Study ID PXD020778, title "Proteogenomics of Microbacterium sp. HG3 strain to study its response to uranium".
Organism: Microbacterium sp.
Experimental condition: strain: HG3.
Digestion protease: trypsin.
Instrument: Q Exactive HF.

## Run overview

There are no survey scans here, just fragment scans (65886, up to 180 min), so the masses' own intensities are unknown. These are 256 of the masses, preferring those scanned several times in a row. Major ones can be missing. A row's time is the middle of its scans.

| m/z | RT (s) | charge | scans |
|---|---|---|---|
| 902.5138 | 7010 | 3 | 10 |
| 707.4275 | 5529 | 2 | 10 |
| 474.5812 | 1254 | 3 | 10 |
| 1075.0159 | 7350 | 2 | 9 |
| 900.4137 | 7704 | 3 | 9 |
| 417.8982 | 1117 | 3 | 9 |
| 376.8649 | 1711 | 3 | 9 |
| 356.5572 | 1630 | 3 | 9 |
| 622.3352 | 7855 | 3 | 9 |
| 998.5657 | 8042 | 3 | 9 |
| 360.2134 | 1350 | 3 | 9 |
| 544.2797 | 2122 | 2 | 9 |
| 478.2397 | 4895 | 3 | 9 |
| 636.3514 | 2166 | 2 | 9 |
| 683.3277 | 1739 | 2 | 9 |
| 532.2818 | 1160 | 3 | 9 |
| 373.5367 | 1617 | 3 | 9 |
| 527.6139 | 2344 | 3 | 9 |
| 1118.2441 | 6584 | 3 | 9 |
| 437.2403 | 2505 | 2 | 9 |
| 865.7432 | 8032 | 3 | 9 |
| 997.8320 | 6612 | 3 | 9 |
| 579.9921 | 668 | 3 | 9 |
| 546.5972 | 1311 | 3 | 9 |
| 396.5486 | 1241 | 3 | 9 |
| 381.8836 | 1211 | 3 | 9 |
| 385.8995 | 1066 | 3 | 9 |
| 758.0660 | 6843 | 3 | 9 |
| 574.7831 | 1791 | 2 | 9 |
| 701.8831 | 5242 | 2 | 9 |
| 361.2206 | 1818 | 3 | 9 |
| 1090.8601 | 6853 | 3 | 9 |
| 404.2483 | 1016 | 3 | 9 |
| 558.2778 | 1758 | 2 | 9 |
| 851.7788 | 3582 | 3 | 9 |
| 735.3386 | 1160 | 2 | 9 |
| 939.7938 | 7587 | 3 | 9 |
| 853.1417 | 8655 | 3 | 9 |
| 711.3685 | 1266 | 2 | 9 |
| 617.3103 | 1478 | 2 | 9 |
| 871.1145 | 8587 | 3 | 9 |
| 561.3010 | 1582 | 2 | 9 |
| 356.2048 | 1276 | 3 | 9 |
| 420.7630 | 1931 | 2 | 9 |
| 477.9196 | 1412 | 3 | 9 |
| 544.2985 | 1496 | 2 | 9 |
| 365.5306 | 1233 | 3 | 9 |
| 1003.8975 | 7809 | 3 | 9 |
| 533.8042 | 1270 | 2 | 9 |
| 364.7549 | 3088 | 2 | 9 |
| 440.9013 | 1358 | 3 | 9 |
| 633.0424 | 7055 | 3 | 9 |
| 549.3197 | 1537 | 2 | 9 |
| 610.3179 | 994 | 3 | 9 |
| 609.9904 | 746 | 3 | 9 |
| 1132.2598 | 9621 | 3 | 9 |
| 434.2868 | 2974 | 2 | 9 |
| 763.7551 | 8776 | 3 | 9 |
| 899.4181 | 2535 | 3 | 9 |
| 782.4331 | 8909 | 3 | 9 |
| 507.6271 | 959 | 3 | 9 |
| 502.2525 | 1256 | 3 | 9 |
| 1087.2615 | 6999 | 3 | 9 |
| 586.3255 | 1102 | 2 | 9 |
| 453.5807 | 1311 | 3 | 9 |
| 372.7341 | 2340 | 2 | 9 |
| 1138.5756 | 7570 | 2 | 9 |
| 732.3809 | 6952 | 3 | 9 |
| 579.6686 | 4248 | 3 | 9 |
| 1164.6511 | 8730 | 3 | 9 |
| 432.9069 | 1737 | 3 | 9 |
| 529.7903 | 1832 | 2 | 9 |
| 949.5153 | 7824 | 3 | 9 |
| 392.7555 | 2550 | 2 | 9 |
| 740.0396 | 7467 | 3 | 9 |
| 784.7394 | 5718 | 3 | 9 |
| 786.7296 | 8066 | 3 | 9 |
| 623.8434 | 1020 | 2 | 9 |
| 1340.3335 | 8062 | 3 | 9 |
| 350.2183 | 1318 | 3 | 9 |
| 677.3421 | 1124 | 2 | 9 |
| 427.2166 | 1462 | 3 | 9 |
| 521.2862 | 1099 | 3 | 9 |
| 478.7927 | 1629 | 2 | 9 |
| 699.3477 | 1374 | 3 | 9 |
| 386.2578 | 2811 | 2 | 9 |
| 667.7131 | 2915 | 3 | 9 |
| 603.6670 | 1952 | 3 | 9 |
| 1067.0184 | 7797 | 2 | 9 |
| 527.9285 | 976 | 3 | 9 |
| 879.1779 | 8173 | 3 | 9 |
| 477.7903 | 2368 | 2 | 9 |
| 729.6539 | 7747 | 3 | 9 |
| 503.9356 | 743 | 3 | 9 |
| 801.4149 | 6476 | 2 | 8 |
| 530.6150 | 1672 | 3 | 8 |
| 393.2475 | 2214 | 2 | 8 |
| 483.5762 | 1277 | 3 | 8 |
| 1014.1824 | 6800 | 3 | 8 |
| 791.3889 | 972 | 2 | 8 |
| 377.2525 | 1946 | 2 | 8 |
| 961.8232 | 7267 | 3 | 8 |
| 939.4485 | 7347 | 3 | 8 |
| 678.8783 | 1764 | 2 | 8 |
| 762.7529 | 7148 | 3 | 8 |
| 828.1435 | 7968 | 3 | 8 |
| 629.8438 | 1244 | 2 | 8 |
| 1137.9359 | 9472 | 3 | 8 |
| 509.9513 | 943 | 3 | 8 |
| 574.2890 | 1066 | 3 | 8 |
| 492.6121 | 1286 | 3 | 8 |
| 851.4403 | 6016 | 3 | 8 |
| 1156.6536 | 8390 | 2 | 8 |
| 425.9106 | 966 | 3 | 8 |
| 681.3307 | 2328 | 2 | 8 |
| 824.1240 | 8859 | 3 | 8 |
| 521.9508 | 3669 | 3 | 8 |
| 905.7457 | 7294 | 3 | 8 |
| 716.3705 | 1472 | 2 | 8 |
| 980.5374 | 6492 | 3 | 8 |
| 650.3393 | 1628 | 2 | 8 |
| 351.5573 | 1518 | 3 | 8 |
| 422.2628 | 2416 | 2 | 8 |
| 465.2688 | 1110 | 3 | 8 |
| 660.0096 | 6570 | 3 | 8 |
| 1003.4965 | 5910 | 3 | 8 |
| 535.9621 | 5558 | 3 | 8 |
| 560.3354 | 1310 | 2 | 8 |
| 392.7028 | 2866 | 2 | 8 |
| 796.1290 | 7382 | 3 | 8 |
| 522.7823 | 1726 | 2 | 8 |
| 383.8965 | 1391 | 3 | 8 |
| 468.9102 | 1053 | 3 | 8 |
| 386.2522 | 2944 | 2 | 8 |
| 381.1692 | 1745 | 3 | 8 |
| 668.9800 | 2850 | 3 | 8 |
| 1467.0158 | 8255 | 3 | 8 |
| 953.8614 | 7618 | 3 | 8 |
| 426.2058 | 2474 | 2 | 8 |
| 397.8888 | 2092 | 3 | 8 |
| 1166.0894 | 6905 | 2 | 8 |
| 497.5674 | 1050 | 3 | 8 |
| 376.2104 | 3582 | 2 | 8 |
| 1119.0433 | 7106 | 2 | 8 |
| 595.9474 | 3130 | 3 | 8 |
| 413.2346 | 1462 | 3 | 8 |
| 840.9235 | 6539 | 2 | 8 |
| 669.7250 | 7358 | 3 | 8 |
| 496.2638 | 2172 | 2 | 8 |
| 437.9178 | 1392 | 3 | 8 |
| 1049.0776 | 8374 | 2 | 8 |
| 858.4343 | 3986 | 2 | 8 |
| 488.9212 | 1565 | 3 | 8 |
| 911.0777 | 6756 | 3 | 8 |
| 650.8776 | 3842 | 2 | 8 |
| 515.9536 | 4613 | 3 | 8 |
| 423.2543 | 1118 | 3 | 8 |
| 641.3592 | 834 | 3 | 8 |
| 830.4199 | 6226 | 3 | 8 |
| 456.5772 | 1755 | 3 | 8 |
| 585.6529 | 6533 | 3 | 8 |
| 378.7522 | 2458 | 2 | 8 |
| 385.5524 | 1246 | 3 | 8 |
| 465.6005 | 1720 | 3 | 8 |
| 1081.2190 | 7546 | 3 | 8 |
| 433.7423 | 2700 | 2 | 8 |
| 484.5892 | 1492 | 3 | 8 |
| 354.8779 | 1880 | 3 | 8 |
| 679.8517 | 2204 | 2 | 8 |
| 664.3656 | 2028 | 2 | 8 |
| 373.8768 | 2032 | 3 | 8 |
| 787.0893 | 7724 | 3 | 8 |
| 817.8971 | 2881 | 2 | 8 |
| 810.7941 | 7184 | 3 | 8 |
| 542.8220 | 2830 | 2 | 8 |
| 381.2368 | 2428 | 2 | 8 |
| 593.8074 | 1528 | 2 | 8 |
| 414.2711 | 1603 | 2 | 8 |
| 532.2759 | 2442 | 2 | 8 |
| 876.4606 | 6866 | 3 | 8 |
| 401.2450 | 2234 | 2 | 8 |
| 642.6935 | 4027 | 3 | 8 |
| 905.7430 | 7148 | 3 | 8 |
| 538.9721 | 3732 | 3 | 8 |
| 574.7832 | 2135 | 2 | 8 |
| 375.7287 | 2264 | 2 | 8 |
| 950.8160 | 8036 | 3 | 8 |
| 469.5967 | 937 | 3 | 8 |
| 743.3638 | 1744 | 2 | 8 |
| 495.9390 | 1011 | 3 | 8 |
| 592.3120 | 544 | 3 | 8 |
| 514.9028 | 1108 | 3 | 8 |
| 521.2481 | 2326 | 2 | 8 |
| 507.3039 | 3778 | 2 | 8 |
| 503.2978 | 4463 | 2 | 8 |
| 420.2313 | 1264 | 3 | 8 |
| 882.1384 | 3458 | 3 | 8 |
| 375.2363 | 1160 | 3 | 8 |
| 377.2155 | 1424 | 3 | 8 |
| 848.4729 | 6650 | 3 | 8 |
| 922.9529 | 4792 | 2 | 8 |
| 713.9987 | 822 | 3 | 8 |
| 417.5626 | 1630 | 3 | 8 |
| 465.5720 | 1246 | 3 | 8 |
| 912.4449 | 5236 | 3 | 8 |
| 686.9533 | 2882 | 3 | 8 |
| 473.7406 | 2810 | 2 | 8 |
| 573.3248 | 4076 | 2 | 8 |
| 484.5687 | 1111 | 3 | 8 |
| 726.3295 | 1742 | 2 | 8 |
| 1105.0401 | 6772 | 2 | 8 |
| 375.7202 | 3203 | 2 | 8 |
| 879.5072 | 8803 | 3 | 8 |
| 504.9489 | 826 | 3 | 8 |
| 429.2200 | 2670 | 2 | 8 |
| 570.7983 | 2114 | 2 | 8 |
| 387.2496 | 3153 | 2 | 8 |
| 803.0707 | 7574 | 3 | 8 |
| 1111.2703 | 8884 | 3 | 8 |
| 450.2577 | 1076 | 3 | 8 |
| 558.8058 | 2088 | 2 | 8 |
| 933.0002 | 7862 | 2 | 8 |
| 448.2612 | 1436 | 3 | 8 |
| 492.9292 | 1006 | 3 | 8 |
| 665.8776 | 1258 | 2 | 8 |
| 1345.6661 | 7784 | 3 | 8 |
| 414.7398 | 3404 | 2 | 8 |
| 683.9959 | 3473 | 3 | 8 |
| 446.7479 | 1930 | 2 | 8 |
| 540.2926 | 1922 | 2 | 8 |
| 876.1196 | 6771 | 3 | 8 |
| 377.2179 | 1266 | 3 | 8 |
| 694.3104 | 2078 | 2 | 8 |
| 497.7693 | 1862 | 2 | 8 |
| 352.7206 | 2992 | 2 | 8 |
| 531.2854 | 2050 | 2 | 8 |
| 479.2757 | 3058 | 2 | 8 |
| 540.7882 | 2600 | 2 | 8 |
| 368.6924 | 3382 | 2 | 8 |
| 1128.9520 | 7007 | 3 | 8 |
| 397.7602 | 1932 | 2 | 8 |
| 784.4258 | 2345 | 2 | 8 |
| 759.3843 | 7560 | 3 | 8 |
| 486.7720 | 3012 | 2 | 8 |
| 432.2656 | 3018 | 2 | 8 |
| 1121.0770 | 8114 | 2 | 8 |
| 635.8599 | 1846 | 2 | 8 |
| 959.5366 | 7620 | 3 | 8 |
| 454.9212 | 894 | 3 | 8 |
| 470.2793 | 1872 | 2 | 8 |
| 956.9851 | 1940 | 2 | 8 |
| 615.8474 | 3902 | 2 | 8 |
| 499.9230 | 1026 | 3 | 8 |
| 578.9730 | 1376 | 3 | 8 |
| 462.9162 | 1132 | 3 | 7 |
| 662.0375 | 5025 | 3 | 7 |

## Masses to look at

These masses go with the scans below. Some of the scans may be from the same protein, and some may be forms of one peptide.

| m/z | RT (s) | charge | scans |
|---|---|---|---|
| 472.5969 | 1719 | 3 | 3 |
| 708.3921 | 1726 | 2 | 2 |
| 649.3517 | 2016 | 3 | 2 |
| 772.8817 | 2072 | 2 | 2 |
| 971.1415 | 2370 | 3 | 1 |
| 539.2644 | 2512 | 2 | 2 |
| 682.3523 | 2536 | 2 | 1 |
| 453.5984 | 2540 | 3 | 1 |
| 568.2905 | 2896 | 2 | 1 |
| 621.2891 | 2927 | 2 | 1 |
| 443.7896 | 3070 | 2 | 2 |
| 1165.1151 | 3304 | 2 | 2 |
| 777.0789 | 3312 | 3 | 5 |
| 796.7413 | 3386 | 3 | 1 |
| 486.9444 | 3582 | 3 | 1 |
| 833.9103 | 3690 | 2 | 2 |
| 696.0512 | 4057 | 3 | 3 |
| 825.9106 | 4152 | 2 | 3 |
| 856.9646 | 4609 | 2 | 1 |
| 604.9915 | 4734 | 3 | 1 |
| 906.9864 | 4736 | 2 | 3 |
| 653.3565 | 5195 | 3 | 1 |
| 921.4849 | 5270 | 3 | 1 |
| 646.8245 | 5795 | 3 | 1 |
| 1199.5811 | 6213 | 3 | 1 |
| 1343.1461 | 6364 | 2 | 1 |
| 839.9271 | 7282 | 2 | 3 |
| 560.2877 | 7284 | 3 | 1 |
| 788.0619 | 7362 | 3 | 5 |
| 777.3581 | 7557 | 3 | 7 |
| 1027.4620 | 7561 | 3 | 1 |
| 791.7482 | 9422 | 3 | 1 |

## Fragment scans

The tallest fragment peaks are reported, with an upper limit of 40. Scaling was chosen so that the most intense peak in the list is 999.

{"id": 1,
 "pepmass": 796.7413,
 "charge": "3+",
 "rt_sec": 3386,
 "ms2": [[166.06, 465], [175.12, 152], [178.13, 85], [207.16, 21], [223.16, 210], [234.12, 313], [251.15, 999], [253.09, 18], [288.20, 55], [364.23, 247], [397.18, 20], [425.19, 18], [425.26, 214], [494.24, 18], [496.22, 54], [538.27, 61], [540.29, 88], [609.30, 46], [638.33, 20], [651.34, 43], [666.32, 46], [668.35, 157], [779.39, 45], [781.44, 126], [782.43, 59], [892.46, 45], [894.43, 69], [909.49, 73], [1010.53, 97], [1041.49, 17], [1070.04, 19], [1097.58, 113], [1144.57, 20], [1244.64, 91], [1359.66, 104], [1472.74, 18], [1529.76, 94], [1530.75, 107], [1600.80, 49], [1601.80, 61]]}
ID: IHIATDHAGLDFSTQLQDHLR
Confidence: secure, 99%
Fragment annotation:
175.12	y1 +R
288.20	y2 +L
425.26	y3 +H
540.29	y4 +D
668.35	y5 +Q
781.44	y6 +L
909.49	y7 +Q
1010.53	y8 +T
1097.58	y9 +S
1244.64	y10 +F
1359.66	y11 +D
1472.74	y12 +L
1529.76	y13 +G
1600.80	y14 +A
251.15	b2 +IH
364.23	b3 +I
651.34	b6 +ATD
1144.57	b11
892.46	y7-NH3
223.16	a2
253.09	int. DH
494.24	int. LQDH
1601.80	y14 13C

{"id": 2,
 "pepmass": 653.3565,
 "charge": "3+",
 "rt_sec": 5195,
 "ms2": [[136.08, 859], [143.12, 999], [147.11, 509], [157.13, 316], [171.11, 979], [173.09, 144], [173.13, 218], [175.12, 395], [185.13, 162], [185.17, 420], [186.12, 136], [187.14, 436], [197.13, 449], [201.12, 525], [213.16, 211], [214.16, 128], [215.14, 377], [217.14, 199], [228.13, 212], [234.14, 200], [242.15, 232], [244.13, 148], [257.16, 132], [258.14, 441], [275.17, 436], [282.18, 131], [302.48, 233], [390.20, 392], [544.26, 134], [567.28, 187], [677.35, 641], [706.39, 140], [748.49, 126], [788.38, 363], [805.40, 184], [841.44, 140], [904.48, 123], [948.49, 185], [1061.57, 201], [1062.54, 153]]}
ID: LTAEELVALNVQSTVDQK
Confidence: probable, 90%
Fragment annotation:
147.11	y1 +K
275.17	y2 +Q
390.20	y3 +D
677.35	y6 +STV
805.40	y7 +Q
904.48	y8 +V
215.14	b2 +LT
544.26	b5 +AEE
257.16	y2-H2O
258.14	y2-NH3
788.38	y7-NH3
197.13	b2-H2O
187.14	a2

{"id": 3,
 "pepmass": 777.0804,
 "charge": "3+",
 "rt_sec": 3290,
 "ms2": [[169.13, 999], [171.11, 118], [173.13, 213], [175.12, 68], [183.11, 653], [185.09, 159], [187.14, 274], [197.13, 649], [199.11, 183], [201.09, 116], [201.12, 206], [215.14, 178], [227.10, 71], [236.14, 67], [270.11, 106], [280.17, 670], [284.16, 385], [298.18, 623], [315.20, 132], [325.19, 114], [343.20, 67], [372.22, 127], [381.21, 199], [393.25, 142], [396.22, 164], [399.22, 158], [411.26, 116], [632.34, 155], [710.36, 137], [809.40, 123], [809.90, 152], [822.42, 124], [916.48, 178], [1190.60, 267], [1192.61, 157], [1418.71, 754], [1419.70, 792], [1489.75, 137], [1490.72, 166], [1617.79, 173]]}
ID: VTTPVTIGAAPEFEQRPYGPAK
Confidence: probable, 90%
Fragment annotation:
315.20	y3 +PAK
372.22	y4 +G
632.34	y6 +PY
1192.61	y10
1418.71	y12 +PE
1489.75	y13 +A
1617.79	y15 +GA
809.40	y15^2
916.48	y17^2 +TI
201.12	b2 +VT
399.22	b4 +TP
298.18	y3-NH3
183.11	b2-H2O
284.16	b3-H2O
381.21	b4-H2O
173.13	a2
169.13	int. PV-CO
171.11	int. IG
187.14	int. TI-CO
197.13	int. PV
199.11	int. TP
215.14	int. TI
227.10	int. PE
343.20	int. TIGA
411.26	int. PVTI
809.90	y15^2 13C
1419.70	y12 13C

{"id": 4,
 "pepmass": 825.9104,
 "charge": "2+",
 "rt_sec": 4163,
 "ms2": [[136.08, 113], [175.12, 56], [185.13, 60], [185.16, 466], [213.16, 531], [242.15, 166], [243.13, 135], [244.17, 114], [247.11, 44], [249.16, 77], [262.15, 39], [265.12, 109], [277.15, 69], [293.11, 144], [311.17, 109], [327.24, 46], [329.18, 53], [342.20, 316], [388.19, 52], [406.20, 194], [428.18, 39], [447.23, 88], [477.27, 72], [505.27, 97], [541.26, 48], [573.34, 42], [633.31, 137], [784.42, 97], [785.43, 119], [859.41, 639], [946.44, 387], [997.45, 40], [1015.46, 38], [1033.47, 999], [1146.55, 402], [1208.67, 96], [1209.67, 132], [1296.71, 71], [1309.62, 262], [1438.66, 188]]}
ID: VLEYLSSPEWANSR
Confidence: secure, 99%
Fragment annotation:
175.12	y1 +R
262.15	y2 +S
447.23	y4 +AN
633.31	y5 +W
859.41	y7 +PE
946.44	y8 +S
1033.47	y9 +S
1146.55	y10 +L
1309.62	y11 +Y
1438.66	y12 +E
213.16	b2 +VL
342.20	b3 +E
505.27	b4 +Y
1015.46	y9-H2O
185.16	a2
477.27	a4
249.16	int. YL-CO
265.12	int. EY-CO
277.15	int. YL
293.11	int. EY
388.19	int. LEY-H2O
406.20	int. LEY
136.08	imm. Y

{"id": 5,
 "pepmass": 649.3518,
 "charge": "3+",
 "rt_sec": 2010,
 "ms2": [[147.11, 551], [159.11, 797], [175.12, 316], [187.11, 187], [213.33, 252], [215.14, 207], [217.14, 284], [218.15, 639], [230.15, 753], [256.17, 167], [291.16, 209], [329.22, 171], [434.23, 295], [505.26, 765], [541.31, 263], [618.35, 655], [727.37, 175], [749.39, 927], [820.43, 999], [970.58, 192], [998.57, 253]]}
ID: TKVLRAEEAQAMIASEAK
Confidence: secure, 99%
Fragment annotation:
147.11	y1 +K
218.15	y2 +A
434.23	y4 +SE
505.26	y5 +A
618.35	y6 +I
749.39	y7 +M
820.43	y8 +A
230.15	b2 +TK
329.22	b3 +V
998.57	b9

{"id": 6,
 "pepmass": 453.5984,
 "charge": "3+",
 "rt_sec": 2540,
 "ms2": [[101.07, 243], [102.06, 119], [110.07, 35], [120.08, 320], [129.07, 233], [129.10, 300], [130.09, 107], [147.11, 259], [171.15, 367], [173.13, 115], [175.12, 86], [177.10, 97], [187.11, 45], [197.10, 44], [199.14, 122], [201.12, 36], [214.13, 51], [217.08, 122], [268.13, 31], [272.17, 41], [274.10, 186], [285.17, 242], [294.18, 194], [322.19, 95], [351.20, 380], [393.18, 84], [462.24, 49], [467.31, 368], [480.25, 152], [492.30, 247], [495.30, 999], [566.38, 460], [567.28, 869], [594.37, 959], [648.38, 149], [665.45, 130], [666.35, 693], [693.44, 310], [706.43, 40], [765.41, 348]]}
ID: GRAPLVVVSEGFK
Confidence: secure, 99%
Fragment annotation:
147.11	y1 +K
294.18	y2 +F
351.20	y3 +G
480.25	y4 +E
567.28	y5 +S
666.35	y6 +V
765.41	y7 +V
214.13	b2 +GR
285.17	b3 +A
495.30	b5 +PL
594.37	b6 +V
693.44	b7 +V
129.10	y1-H2O
130.09	y1-NH3
462.24	y4-H2O
197.10	b2-NH3
467.31	a5
566.38	a6
665.45	a7
171.15	int. VV-CO
187.11	int. VS
199.14	int. VV
217.08	int. SE
274.10	int. SEG
102.06	imm. E
120.08	imm. F

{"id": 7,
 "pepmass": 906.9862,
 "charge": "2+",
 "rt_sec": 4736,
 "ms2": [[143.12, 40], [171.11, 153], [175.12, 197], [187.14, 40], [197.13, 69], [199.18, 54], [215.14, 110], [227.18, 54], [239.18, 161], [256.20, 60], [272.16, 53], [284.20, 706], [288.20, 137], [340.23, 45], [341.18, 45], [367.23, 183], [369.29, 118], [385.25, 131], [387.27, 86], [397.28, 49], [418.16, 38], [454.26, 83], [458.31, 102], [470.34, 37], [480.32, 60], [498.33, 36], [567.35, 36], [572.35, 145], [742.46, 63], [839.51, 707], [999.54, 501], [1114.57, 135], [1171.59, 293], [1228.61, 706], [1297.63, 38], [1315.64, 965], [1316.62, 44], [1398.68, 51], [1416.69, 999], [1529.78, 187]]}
ID: IGILTSGGDC[Carbamidomethyl]PGLNAVIR
Confidence: secure, 99%
Fragment annotation:
175.12	y1 +R
288.20	y2 +I
387.27	y3 +V
458.31	y4 +A
572.35	y5 +N
742.46	y7 +GL
839.51	y8 +P
999.54	y9 +C[Carbamidomethyl]
1114.57	y10 +D
1171.59	y11 +G
1228.61	y12 +G
1315.64	y13 +S
1416.69	y14 +T
1529.78	y15 +L
171.11	b2 +IG
284.20	b3 +I
397.28	b4 +L
498.33	b5 +T
1297.63	y13-H2O
1398.68	y14-H2O
480.32	b5-H2O
567.35	b6-H2O
143.12	a2
256.20	a3
369.29	a4
470.34	a5
187.14	int. LT-CO
197.13	int. LT-H2O
199.18	int. IL-CO
215.14	int. LT
227.18	int. IL
385.25	int. GILT

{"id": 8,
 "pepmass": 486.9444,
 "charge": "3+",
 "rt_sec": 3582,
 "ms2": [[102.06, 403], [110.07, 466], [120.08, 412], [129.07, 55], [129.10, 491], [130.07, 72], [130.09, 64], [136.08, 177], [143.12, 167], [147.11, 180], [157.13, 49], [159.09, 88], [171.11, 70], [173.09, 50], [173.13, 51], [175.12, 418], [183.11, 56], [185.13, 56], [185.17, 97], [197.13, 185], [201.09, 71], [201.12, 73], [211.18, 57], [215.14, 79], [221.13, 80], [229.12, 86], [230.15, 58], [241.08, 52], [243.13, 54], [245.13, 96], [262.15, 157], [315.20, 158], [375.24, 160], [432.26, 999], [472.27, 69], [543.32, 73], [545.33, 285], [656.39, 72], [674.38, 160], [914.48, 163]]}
ID: TKIEIAEELGLSR
Confidence: secure, 98%
Fragment annotation:
175.12	y1 +R
262.15	y2 +S
375.24	y3 +L
432.26	y4 +G
545.33	y5 +L
674.38	y6 +E
230.15	b2 +TK
472.27	b4 +IE
656.39	b6 +IA
914.48	b8 +EE
245.13	y2-NH3
102.06	imm. E

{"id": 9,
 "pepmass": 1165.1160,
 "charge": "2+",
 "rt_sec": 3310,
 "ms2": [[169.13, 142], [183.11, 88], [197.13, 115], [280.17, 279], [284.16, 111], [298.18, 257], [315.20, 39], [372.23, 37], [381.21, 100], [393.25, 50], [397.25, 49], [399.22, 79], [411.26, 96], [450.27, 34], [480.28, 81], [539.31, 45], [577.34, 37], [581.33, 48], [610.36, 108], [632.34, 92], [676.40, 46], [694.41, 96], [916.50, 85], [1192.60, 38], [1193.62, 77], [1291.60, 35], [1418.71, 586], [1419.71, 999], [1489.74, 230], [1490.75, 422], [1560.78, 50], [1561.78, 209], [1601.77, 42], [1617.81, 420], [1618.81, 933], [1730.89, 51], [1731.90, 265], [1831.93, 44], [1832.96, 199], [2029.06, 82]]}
The same neutral mass as scan 3, at another charge and at about the same time. Shared peaks include that scan's b4, y3, y4, y6, y10, y12, y13 and y15.
ID: VTTPVTIGAAPEFEQRPYGPAK
Confidence: secure, 99%
Fragment annotation:
315.20	y3 +PAK
372.23	y4 +G
632.34	y6 +PY
916.50	y8 +QR
1192.60	y10 +FE
1418.71	y12 +PE
1489.74	y13 +A
1560.78	y14 +A
1617.81	y15 +G
1730.89	y16 +I
1831.93	y17 +T
399.22	b4
298.18	y3-NH3
183.11	b2-H2O
284.16	b3-H2O
381.21	b4-H2O
480.28	b5-H2O
581.33	b6-H2O
694.41	b7-H2O
411.26	int. PVTI
1419.71	y12 13C

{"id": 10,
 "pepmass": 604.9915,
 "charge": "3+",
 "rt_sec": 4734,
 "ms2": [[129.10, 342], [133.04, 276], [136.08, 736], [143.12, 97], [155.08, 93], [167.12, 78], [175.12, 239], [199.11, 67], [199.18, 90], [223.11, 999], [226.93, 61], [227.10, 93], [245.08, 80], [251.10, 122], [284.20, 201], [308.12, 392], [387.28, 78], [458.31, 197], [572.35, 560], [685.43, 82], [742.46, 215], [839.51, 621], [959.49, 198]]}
The same neutral mass as scan 7, in a different charge state and at about the same time. Recurring here: that scan's b3, y1, y3, y4, y5, y7 and y8.
ID: IGILTSGGDC[Carbamidomethyl]PGLNAVIR
Confidence: probable, 90%
Fragment annotation:
175.12	y1 +R
387.28	y3 +VI
458.31	y4 +A
572.35	y5 +N
685.43	y6 +L
742.46	y7 +G
839.51	y8 +P
284.20	b3 +IGI
143.12	a2
133.04	imm. C(cam)

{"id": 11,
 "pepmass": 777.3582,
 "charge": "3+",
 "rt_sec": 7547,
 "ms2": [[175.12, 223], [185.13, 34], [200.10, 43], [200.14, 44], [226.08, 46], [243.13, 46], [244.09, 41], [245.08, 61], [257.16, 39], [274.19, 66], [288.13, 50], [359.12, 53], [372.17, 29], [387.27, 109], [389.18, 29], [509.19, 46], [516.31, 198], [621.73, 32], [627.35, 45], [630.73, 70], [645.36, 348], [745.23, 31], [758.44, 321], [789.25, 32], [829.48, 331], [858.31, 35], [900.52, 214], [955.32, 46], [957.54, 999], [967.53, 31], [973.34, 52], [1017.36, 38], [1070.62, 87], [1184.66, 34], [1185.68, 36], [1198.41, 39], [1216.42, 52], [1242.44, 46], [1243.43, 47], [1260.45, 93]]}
ID: unassigned

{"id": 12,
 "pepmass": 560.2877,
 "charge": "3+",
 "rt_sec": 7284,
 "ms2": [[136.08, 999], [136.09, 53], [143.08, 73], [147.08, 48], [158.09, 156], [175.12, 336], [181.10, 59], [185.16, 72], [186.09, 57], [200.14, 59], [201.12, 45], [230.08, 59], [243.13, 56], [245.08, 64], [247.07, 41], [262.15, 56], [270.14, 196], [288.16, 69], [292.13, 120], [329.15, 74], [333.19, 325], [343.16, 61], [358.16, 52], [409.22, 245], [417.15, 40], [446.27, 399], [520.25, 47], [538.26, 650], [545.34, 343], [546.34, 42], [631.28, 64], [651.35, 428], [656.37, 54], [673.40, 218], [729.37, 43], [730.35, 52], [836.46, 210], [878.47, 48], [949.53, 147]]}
ID: AAMDELVANLIEAYR
Confidence: secure, 99%
Fragment annotation:
175.12	y1 +R
409.22	y3 +AY
538.26	y4 +E
651.35	y5 +I
878.47	y7 +NL
143.08	b2 +AA
631.28	b6
730.35	b7 +V
158.09	y1-NH3
520.25	y4-H2O
186.09	int. AN
243.13	int. EL
245.08	int. DE
247.07	int. MD
358.16	int. DEL
136.08	imm. Y
Another precursor seems to contribute: SSLVNDILYQVLASR, charge 3, m/z 559.98; its peaks: y2 262.15, b3 288.16, y3 333.19, y4 446.27, y5 545.34, y6 673.40, y7 836.46

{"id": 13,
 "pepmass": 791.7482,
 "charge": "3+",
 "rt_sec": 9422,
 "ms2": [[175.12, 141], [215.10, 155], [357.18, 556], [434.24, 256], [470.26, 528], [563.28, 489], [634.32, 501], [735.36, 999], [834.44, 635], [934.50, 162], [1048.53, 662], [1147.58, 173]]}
ID: LENLIATIDGWVDVVTAEATSR
Confidence: probable, 90%
Fragment annotation:
175.12	y1 +R
434.24	y4 +ATS
563.28	y5 +E
634.32	y6 +A
735.36	y7 +T
834.44	y8 +V
1048.53	y10 +DV
1147.58	y11 +V
357.18	b3 +LEN
470.26	b4 +L
215.10	int. VD

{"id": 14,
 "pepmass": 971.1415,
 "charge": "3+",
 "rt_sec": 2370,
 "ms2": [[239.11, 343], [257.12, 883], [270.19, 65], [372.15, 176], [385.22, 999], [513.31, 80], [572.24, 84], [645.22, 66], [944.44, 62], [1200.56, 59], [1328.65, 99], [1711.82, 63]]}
ID: RIDKPGTFHTLWSGDRTEIEAEDTH
Confidence: probable, 90%
Fragment annotation:
257.12	y2 +TH
372.15	y3 +D
572.24	y5 +AE
1200.56	y10
270.19	b2 +RI
385.22	b3 +D
513.31	b4 +K
239.11	y2-H2O

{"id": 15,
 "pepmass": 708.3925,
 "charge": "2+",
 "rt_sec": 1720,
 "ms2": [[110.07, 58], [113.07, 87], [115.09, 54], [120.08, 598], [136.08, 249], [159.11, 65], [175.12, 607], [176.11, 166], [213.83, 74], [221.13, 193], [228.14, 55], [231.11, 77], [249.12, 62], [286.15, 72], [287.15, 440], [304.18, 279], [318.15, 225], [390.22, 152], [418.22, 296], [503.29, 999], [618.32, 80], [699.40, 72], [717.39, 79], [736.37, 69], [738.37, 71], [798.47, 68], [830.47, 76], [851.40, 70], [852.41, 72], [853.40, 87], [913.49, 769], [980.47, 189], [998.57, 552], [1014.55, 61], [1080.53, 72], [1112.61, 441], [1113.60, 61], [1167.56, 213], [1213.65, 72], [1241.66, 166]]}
ID: FRNPALVDTVQR
Confidence: secure, 99%
Fragment annotation:
175.12	y1 +R
503.29	y4 +TVQ
618.32	y5 +D
717.39	y6 +V
830.47	y7 +L
998.57	y9 +PA
1112.61	y10 +N
304.18	b2 +FR
418.22	b3 +N
699.40	b6 +PAL
798.47	b7 +V
913.49	b8 +D
1014.55	b9 +T
1113.60	b10 +V
1241.66	b11 +Q
286.15	y2-NH3
287.15	b2-NH3
390.22	a3
228.14	int. VQ
120.08	imm. F

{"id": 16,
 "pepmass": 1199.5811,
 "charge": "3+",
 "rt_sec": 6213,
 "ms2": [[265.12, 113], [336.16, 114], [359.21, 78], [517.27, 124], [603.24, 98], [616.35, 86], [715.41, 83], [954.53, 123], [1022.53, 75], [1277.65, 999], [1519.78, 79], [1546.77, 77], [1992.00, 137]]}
ID: SGIGLGSTLDELTTAEPDGAFDATPGTSGYVVGTSPR
Confidence: uncertain, 60%
Fragment annotation:
359.21	y3 +SPR
517.27	y5 +GT
616.35	y6 +V
715.41	y7 +V
1022.53	y10 +SGY
1277.65	y13 +PGT
1546.77	y16-H2O
603.24	int. PDGAFD

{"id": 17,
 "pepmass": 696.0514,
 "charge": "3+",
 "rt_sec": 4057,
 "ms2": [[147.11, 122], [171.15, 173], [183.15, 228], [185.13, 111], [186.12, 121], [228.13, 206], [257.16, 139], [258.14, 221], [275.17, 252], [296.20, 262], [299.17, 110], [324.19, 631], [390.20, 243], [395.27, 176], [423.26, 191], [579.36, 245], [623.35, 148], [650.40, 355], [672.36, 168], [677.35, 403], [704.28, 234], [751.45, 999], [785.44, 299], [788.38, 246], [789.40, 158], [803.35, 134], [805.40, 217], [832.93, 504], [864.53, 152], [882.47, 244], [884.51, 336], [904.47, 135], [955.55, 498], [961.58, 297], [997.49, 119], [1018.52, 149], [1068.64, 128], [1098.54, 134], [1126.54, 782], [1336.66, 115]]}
Against scan 2, this peptide measures about 128.08 Da heavier. The peaks in common include scan 2's y1, y2, y3, y6, y7 and y8. Shifted by that mass: that scan's b5 to 672.36 (b6 here).
ID: KLTAEELVALNVQSTVDQK
Confidence: secure, 99%
Fragment annotation:
147.11	y1 +K
275.17	y2 +Q
390.20	y3 +D
677.35	y6 +STV
805.40	y7 +Q
904.47	y8 +V
1018.52	y9 +N
672.36	b6
785.44	b7 +L
884.51	b8 +V
955.55	b9 +A
1068.64	b10 +L
257.16	y2-H2O
258.14	y2-NH3
788.38	y7-NH3
299.17	int. ALN

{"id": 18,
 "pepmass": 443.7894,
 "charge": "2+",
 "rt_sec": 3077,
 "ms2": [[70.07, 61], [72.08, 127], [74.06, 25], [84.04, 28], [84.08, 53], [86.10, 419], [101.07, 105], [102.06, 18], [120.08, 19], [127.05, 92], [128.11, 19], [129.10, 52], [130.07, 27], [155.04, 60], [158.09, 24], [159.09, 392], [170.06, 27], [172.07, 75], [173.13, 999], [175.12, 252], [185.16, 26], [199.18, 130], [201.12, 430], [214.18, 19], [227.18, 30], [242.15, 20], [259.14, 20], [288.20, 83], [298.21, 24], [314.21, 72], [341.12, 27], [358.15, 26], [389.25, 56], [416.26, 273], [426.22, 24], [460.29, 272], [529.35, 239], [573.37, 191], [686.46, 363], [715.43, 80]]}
ID: TVLIALTR
Confidence: probable, 85%
Fragment annotation:
175.12	y1 +R
389.25	y3 +LT
460.29	y4 +A
573.37	y5 +I
686.46	y6 +L
201.12	b2 +TV
314.21	b3 +L
158.09	y1-NH3
259.14	y2-NH3
74.06	a1
173.13	a2
199.18	int. LI-CO
227.18	int. LI
298.21	int. LIA
72.08	imm. V
86.10	imm. L/I
Another precursor seems to contribute: GNWLQIR, charge 2, m/z 443.75; its peaks: b2 172.07, y2 288.20, b3 358.15, y3 416.26, y4 529.35, y5 715.43

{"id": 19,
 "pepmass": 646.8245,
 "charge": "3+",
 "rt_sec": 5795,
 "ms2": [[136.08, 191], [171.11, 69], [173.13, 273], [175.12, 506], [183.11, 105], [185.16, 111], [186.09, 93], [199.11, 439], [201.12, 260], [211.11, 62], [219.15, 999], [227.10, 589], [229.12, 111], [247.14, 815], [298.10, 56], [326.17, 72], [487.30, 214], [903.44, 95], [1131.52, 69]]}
ID: no confident match

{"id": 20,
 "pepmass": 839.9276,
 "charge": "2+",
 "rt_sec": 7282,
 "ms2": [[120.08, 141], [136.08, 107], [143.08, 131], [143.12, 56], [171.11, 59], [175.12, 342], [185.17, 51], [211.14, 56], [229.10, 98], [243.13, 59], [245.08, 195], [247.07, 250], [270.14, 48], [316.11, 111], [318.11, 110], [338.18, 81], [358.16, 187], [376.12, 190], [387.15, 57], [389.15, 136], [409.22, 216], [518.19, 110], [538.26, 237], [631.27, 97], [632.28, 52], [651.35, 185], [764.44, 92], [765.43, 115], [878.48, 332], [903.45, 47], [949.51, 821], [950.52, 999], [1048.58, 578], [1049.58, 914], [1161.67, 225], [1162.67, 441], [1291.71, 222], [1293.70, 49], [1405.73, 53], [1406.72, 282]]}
Same neutral mass as scan 12, in a different charge state and at about the same time. The peaks in common include scan 12's b2, b6, y1, y3, y4, y5 and y7.
ID: AAMDELVANLIEAYR
Confidence: secure, 99%
Fragment annotation:
175.12	y1 +R
338.18	y2 +Y
409.22	y3 +A
538.26	y4 +E
651.35	y5 +I
764.44	y6 +L
878.48	y7 +N
949.51	y8 +A
1048.58	y9 +V
1161.67	y10 +L
1405.73	y12 +DE
143.08	b2 +AA
389.15	b4 +MD
518.19	b5 +E
631.27	b6 +L
143.12	int. VA-CO
171.11	int. VA
243.13	int. EL
245.08	int. DE
247.07	int. MD
318.11	int. AMD
358.16	int. DEL
376.12	int. MDE
136.08	imm. Y

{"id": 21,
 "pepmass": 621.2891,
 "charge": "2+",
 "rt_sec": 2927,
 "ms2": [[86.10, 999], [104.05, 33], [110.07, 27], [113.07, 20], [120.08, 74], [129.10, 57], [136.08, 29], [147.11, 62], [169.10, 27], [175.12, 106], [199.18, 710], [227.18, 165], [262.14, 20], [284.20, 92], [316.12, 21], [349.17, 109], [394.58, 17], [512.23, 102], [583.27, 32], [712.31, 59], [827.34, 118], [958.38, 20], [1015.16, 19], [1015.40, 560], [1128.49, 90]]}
ID: LLGMDEAYSDK
Confidence: secure, 99%
Fragment annotation:
147.11	y1 +K
262.14	y2 +D
349.17	y3 +S
512.23	y4 +Y
583.27	y5 +A
712.31	y6 +E
827.34	y7 +D
958.38	y8 +M
1015.40	y9 +G
1128.49	y10 +L
227.18	b2 +LL
284.20	b3 +G
129.10	y1-H2O
199.18	a2
316.12	int. DEA
86.10	imm. L/I
104.05	imm. M
136.08	imm. Y

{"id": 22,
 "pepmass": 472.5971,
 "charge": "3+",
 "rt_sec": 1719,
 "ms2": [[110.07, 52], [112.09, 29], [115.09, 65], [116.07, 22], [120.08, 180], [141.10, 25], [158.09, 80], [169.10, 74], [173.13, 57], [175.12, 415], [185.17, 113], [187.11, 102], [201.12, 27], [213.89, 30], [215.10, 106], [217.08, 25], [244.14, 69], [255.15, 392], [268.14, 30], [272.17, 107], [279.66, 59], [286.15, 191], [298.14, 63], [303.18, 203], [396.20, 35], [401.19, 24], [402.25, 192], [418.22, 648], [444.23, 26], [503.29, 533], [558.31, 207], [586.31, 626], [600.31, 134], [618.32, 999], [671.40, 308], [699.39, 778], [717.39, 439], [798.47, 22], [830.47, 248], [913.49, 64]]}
Same neutral mass as scan 15, at another charge and at about the same time. The peaks in common include scan 15's b6, b7, b8, y1, y4, y5, y6 and y7.
ID: FRNPALVDTVQR
Confidence: secure, 99%
Fragment annotation:
175.12	y1 +R
303.18	y2 +Q
402.25	y3 +V
503.29	y4 +T
618.32	y5 +D
717.39	y6 +V
830.47	y7 +L
418.22	b3 +FRN
586.31	b5 +PA
699.39	b6 +L
798.47	b7 +V
913.49	b8 +D
158.09	y1-NH3
286.15	y2-NH3
600.31	y5-H2O
401.19	b3-NH3
558.31	a5
671.40	a6
141.10	int. PA-CO
169.10	int. PA
173.13	int. TV-CO
187.11	int. VD-CO
201.12	int. TV
215.10	int. VD
217.08	int. DT
112.09	imm. R-NH3
120.08	imm. F

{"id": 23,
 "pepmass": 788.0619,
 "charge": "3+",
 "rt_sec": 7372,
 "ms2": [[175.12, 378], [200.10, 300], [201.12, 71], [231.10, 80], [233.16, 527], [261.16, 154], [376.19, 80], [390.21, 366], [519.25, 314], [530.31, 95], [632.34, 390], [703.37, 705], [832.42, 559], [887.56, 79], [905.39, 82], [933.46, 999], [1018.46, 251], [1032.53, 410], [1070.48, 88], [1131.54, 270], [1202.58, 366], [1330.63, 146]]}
ID: not identified

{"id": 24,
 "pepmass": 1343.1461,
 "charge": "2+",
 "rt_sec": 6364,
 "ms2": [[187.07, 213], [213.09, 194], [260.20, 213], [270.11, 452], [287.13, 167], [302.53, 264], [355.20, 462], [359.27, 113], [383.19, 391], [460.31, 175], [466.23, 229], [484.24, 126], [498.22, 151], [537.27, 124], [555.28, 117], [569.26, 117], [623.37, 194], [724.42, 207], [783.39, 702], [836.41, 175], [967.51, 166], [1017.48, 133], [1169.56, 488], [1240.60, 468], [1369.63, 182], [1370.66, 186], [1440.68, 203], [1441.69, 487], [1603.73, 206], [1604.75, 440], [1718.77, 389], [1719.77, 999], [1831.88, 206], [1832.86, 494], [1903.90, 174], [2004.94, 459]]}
ID: DALPDGLTALDYAEASDQDTYTVLK
Confidence: secure, 99%
Fragment annotation:
260.20	y2 +LK
359.27	y3 +V
460.31	y4 +T
623.37	y5 +Y
724.42	y6 +T
1169.56	y10
1240.60	y11 +A
1369.63	y12 +E
1440.68	y13 +A
1831.88	y16 +LDY
187.07	b2 +DA
569.26	b6
783.39	b8 +LT
967.51	b10 +AL
1603.73	b16
1718.77	b17 +D
836.41	b9-H2O
213.09	int. PD
270.11	int. PDG
383.19	int. LPDG
484.24	int. PDGLT
555.28	int. PDGLTA

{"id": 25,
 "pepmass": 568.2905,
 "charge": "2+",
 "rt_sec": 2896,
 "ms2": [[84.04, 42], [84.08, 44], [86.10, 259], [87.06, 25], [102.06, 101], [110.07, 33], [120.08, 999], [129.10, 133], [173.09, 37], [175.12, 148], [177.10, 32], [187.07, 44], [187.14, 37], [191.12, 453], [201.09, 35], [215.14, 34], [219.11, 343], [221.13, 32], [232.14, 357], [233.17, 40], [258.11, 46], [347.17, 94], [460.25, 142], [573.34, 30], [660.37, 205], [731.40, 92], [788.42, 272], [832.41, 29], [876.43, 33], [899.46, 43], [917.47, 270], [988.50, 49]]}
ID: FAEGASLLDGR
Confidence: secure, 99%
Fragment annotation:
175.12	y1 +R
232.14	y2 +G
347.17	y3 +D
460.25	y4 +L
573.34	y5 +L
660.37	y6 +S
731.40	y7 +A
788.42	y8 +G
917.47	y9 +E
988.50	y10 +A
219.11	b2 +FA
899.46	y9-H2O
191.12	a2
173.09	int. AE-CO
187.07	int. EG
201.09	int. AE
258.11	int. AEG
84.04	imm. E-H2O
86.10	imm. L/I
102.06	imm. E
120.08	imm. F

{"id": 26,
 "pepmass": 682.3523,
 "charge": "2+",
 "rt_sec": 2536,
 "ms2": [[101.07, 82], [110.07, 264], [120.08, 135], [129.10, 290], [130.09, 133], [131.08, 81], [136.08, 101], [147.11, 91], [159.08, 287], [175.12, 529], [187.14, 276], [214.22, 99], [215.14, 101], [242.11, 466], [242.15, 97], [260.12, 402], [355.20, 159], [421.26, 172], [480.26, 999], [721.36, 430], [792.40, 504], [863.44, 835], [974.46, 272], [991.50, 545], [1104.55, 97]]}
ID: SATLQAAGQDFVR
Confidence: secure, 99%
Fragment annotation:
175.12	y1 +R
421.26	y3 +FV
721.36	y6 +GQD
792.40	y7 +A
863.44	y8 +A
991.50	y9 +Q
159.08	b2 +SA
260.12	b3 +T
974.46	y9-NH3
242.11	b3-H2O
355.20	b4-H2O
131.08	a2
187.14	int. TL-CO
215.14	int. TL
242.15	int. LQ
101.07	imm. Q
120.08	imm. F

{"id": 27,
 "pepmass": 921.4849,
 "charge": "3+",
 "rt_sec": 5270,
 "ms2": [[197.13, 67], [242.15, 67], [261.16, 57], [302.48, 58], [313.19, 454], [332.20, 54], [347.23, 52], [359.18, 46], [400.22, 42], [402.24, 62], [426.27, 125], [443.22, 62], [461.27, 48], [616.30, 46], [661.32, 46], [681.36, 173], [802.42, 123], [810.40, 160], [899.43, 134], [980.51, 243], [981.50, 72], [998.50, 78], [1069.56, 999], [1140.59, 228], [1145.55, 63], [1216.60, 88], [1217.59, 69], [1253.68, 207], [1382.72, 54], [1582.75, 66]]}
ID: IAQLLVDGEKITDGTDLGIEGYNSLK
Confidence: probable, 90%
Fragment annotation:
347.23	y3 +SLK
461.27	y4 +N
681.36	y6 +GY
810.40	y7 +E
980.51	y9 +GI
1582.75	y15
313.19	b3 +IAQ
426.27	b4 +L
Another precursor seems to contribute: FLAEELAPVAGEVDAVGR, charge 2, m/z 921.98; its peaks: b2 261.16, b3 332.20, y11 1069.56, y13 1253.68, y14 1382.72

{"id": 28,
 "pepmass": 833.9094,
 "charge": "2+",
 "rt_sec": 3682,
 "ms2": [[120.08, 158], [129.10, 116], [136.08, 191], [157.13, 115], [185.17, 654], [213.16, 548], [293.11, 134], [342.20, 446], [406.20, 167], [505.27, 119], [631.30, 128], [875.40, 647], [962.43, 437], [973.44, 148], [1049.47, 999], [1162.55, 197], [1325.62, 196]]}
ID: VLEYLSSPEW[Oxidation]ANSR
Confidence: uncertain, 40%
Fragment annotation:
875.40	y7
962.43	y8 +S
1049.47	y9 +S
1162.55	y10 +L
1325.62	y11 +Y
213.16	b2 +VL
342.20	b3 +E
505.27	b4 +Y
631.30	y5-H2O
185.17	a2
293.11	int. EY
406.20	int. LEY
136.08	imm. Y

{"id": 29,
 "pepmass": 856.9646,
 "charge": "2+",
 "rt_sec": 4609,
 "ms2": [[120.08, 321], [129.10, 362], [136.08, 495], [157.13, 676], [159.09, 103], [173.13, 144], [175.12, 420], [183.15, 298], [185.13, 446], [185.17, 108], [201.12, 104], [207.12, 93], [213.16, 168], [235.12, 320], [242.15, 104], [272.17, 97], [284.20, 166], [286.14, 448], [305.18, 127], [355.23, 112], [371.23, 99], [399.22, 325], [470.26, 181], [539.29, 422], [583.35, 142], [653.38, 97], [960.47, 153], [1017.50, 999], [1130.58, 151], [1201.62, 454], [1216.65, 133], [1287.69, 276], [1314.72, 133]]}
ID: IDGIIAIGGEGTLAAADR
Confidence: uncertain, 55%
Close rivals: LDGILAIGGEGTLAAADR - outside chance, 15%; IDGILAIGGEGTLAAADR - outside chance, 15%
Fragment annotation under the best match:
175.12	y1 +R
960.47	y10
1017.50	y11 +G
1130.58	y12 +I
1201.62	y13 +A
1314.72	y14 +I
286.14	b3 +IDG
399.22	b4 +I
583.35	b6 +IA
201.12	a2
371.23	a4
242.15	int. AIG
284.20	int. GII

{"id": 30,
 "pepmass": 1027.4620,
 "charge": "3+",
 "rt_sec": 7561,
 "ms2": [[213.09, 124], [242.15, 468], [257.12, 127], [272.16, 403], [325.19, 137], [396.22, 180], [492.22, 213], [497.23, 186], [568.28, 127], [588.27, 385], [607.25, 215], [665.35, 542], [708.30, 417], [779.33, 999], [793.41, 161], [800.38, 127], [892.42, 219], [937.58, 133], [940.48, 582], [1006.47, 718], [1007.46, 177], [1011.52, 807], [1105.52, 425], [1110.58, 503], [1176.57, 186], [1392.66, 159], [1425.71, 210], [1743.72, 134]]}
ID: TIDNDLQATDYSFGFDTAVNIATDAMDR
Confidence: probable, 90%
Fragment annotation:
492.22	y4
607.25	y5 +D
708.30	y6 +T
779.33	y7 +A
892.42	y8 +I
1006.47	y9 +N
1105.52	y10 +V
1176.57	y11 +A
1392.66	y13 +DT
800.38	b7
242.15	int. LQ
272.16	int. TAV

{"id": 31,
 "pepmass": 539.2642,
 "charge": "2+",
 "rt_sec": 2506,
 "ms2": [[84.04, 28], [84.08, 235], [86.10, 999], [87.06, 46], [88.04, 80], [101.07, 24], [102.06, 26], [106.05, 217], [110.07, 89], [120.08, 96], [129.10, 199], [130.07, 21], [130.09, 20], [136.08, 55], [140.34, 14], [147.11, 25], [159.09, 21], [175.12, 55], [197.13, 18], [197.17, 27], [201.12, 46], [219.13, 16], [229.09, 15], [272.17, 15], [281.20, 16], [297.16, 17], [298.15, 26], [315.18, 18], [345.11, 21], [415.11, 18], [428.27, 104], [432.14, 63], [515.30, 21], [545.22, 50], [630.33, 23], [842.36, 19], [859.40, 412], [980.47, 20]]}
ID: KWLSDNDLS
Confidence: secure, 99%
Fragment annotation:
106.05	y1 +S
219.13	y2 +L
315.18	b2 +KW
428.27	b3 +L
515.30	b4 +S
630.33	b5 +D
859.40	b7 +ND
88.04	y1-H2O
201.12	y2-H2O
545.22	y5-H2O
298.15	b2-NH3
345.11	int. DND
432.14	int. SDND
84.08	imm. K-NH3
86.10	imm. L/I
87.06	imm. N
159.09	imm. W

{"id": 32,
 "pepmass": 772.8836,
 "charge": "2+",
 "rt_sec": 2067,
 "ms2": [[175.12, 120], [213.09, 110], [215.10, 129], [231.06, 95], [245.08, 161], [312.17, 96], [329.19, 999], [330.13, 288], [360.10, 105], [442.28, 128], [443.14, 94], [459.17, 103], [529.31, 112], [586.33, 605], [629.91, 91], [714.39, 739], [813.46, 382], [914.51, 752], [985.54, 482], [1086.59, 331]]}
ID: VDDETATVQGSLPGR
Confidence: secure, 99%
Fragment annotation:
175.12	y1 +R
329.19	y3 +PG
442.28	y4 +L
529.31	y5 +S
586.33	y6 +G
714.39	y7 +Q
813.46	y8 +V
914.51	y9 +T
985.54	y10 +A
1086.59	y11 +T
215.10	b2 +VD
330.13	b3 +D
459.17	b4 +E
312.17	y3-NH3
231.06	int. DD
245.08	int. DE
360.10	int. DDE

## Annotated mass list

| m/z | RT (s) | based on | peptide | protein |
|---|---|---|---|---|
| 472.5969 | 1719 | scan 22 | FRNPALVDTVQR | - |
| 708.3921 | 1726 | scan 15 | FRNPALVDTVQR | - |
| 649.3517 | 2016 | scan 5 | TKVLRAEEAQAMIASEAK | - |
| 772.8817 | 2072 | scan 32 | VDDETATVQGSLPGR | - |
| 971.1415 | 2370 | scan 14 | RIDKPGTFHTLWSGDRTEIEAEDTH | - |
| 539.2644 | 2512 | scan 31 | KWLSDNDLS | Glycine/betaine ABC transporter permease (A0A4Y4B4G6) |
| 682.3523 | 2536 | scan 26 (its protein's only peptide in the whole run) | SATLQAAGQDFVR | ABC transporter permease (A0AAJ5SHT9) (rests on one peptide) |
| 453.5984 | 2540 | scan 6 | GRAPLVVVSEGFK | 6-phosphofructokinase (A0ACD4B289) |
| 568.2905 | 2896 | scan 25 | FAEGASLLDGR | - |
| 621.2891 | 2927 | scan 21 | LLGMDEAYSDK | 6-phosphofructokinase (A0ACD4B289) |
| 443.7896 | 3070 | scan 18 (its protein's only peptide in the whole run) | TVLIALTR | Polyprenyl synthetase family protein (A0AAD3X5K7) (rests on one peptide) |
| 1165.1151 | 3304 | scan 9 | VTTPVTIGAAPEFEQRPYGPAK | Glycine/betaine ABC transporter permease (A0A4Y4B4G6) |
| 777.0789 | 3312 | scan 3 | VTTPVTIGAAPEFEQRPYGPAK | Glycine/betaine ABC transporter permease (A0A4Y4B4G6) |
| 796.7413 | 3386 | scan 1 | IHIATDHAGLDFSTQLQDHLR | - |
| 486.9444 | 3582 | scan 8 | TKIEIAEELGLSR | - |
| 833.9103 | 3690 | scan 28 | VLEYLSSPEW[Oxidation]ANSR (only a guess) | - |
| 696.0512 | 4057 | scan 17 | KLTAEELVALNVQSTVDQK | Glycine/betaine ABC transporter permease (A0A4Y4B4G6) |
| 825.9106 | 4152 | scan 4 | VLEYLSSPEWANSR | - |
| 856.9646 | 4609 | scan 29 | IDGIIAIGGEGTLAAADR (I or L uncertain) | 6-phosphofructokinase (A0ACD4B289) |
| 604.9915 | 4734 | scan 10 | IGILTSGGDC[Carbamidomethyl]PGLNAVIR | 6-phosphofructokinase (A0ACD4B289) |
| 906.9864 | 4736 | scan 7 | IGILTSGGDC[Carbamidomethyl]PGLNAVIR | 6-phosphofructokinase (A0ACD4B289) |
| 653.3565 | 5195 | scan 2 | LTAEELVALNVQSTVDQK | Glycine/betaine ABC transporter permease (A0A4Y4B4G6) |
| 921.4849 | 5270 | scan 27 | IAQLLVDGEKITDGTDLGIEGYNSLK | - |
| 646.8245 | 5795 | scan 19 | unassigned | - |
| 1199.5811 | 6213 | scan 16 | SGIGLGSTLDELTTAEPDGAFDATPGTSGYVVGTSPR (uncertain) | - |
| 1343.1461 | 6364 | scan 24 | DALPDGLTALDYAEASDQDTYTVLK | Glycine/betaine ABC transporter permease (A0A4Y4B4G6) |
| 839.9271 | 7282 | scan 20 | AAMDELVANLIEAYR | - |
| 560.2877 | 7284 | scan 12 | AAMDELVANLIEAYR | - |
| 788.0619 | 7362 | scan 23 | unassigned | - |
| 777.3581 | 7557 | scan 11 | unassigned | - |
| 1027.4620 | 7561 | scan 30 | TIDNDLQATDYSFGFDTAVNIATDAMDR | 6-phosphofructokinase (A0ACD4B289) |
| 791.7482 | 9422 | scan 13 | LENLIATIDGWVDVVTAEATSR | - |

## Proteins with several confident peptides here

- Scans 2, 3, 9, 17, 24 and 31: 5 peptides of Glycine/betaine ABC transporter permease (MLI01_00620, A0A4Y4B4G6, Microbacterium maritypicum). These scans cover residues 127-151, 168-189, 270-288 and 296-304 of its 304 residues.
- Scans 6, 7, 10, 21, 29 and 30: 5 peptides of 6-phosphofructokinase (NMQ05_10515, A0ACD4B289, Microbacterium maritypicum). These scans cover residues 3-20, 95-112, 126-153 and 213-236 of its 342 residues.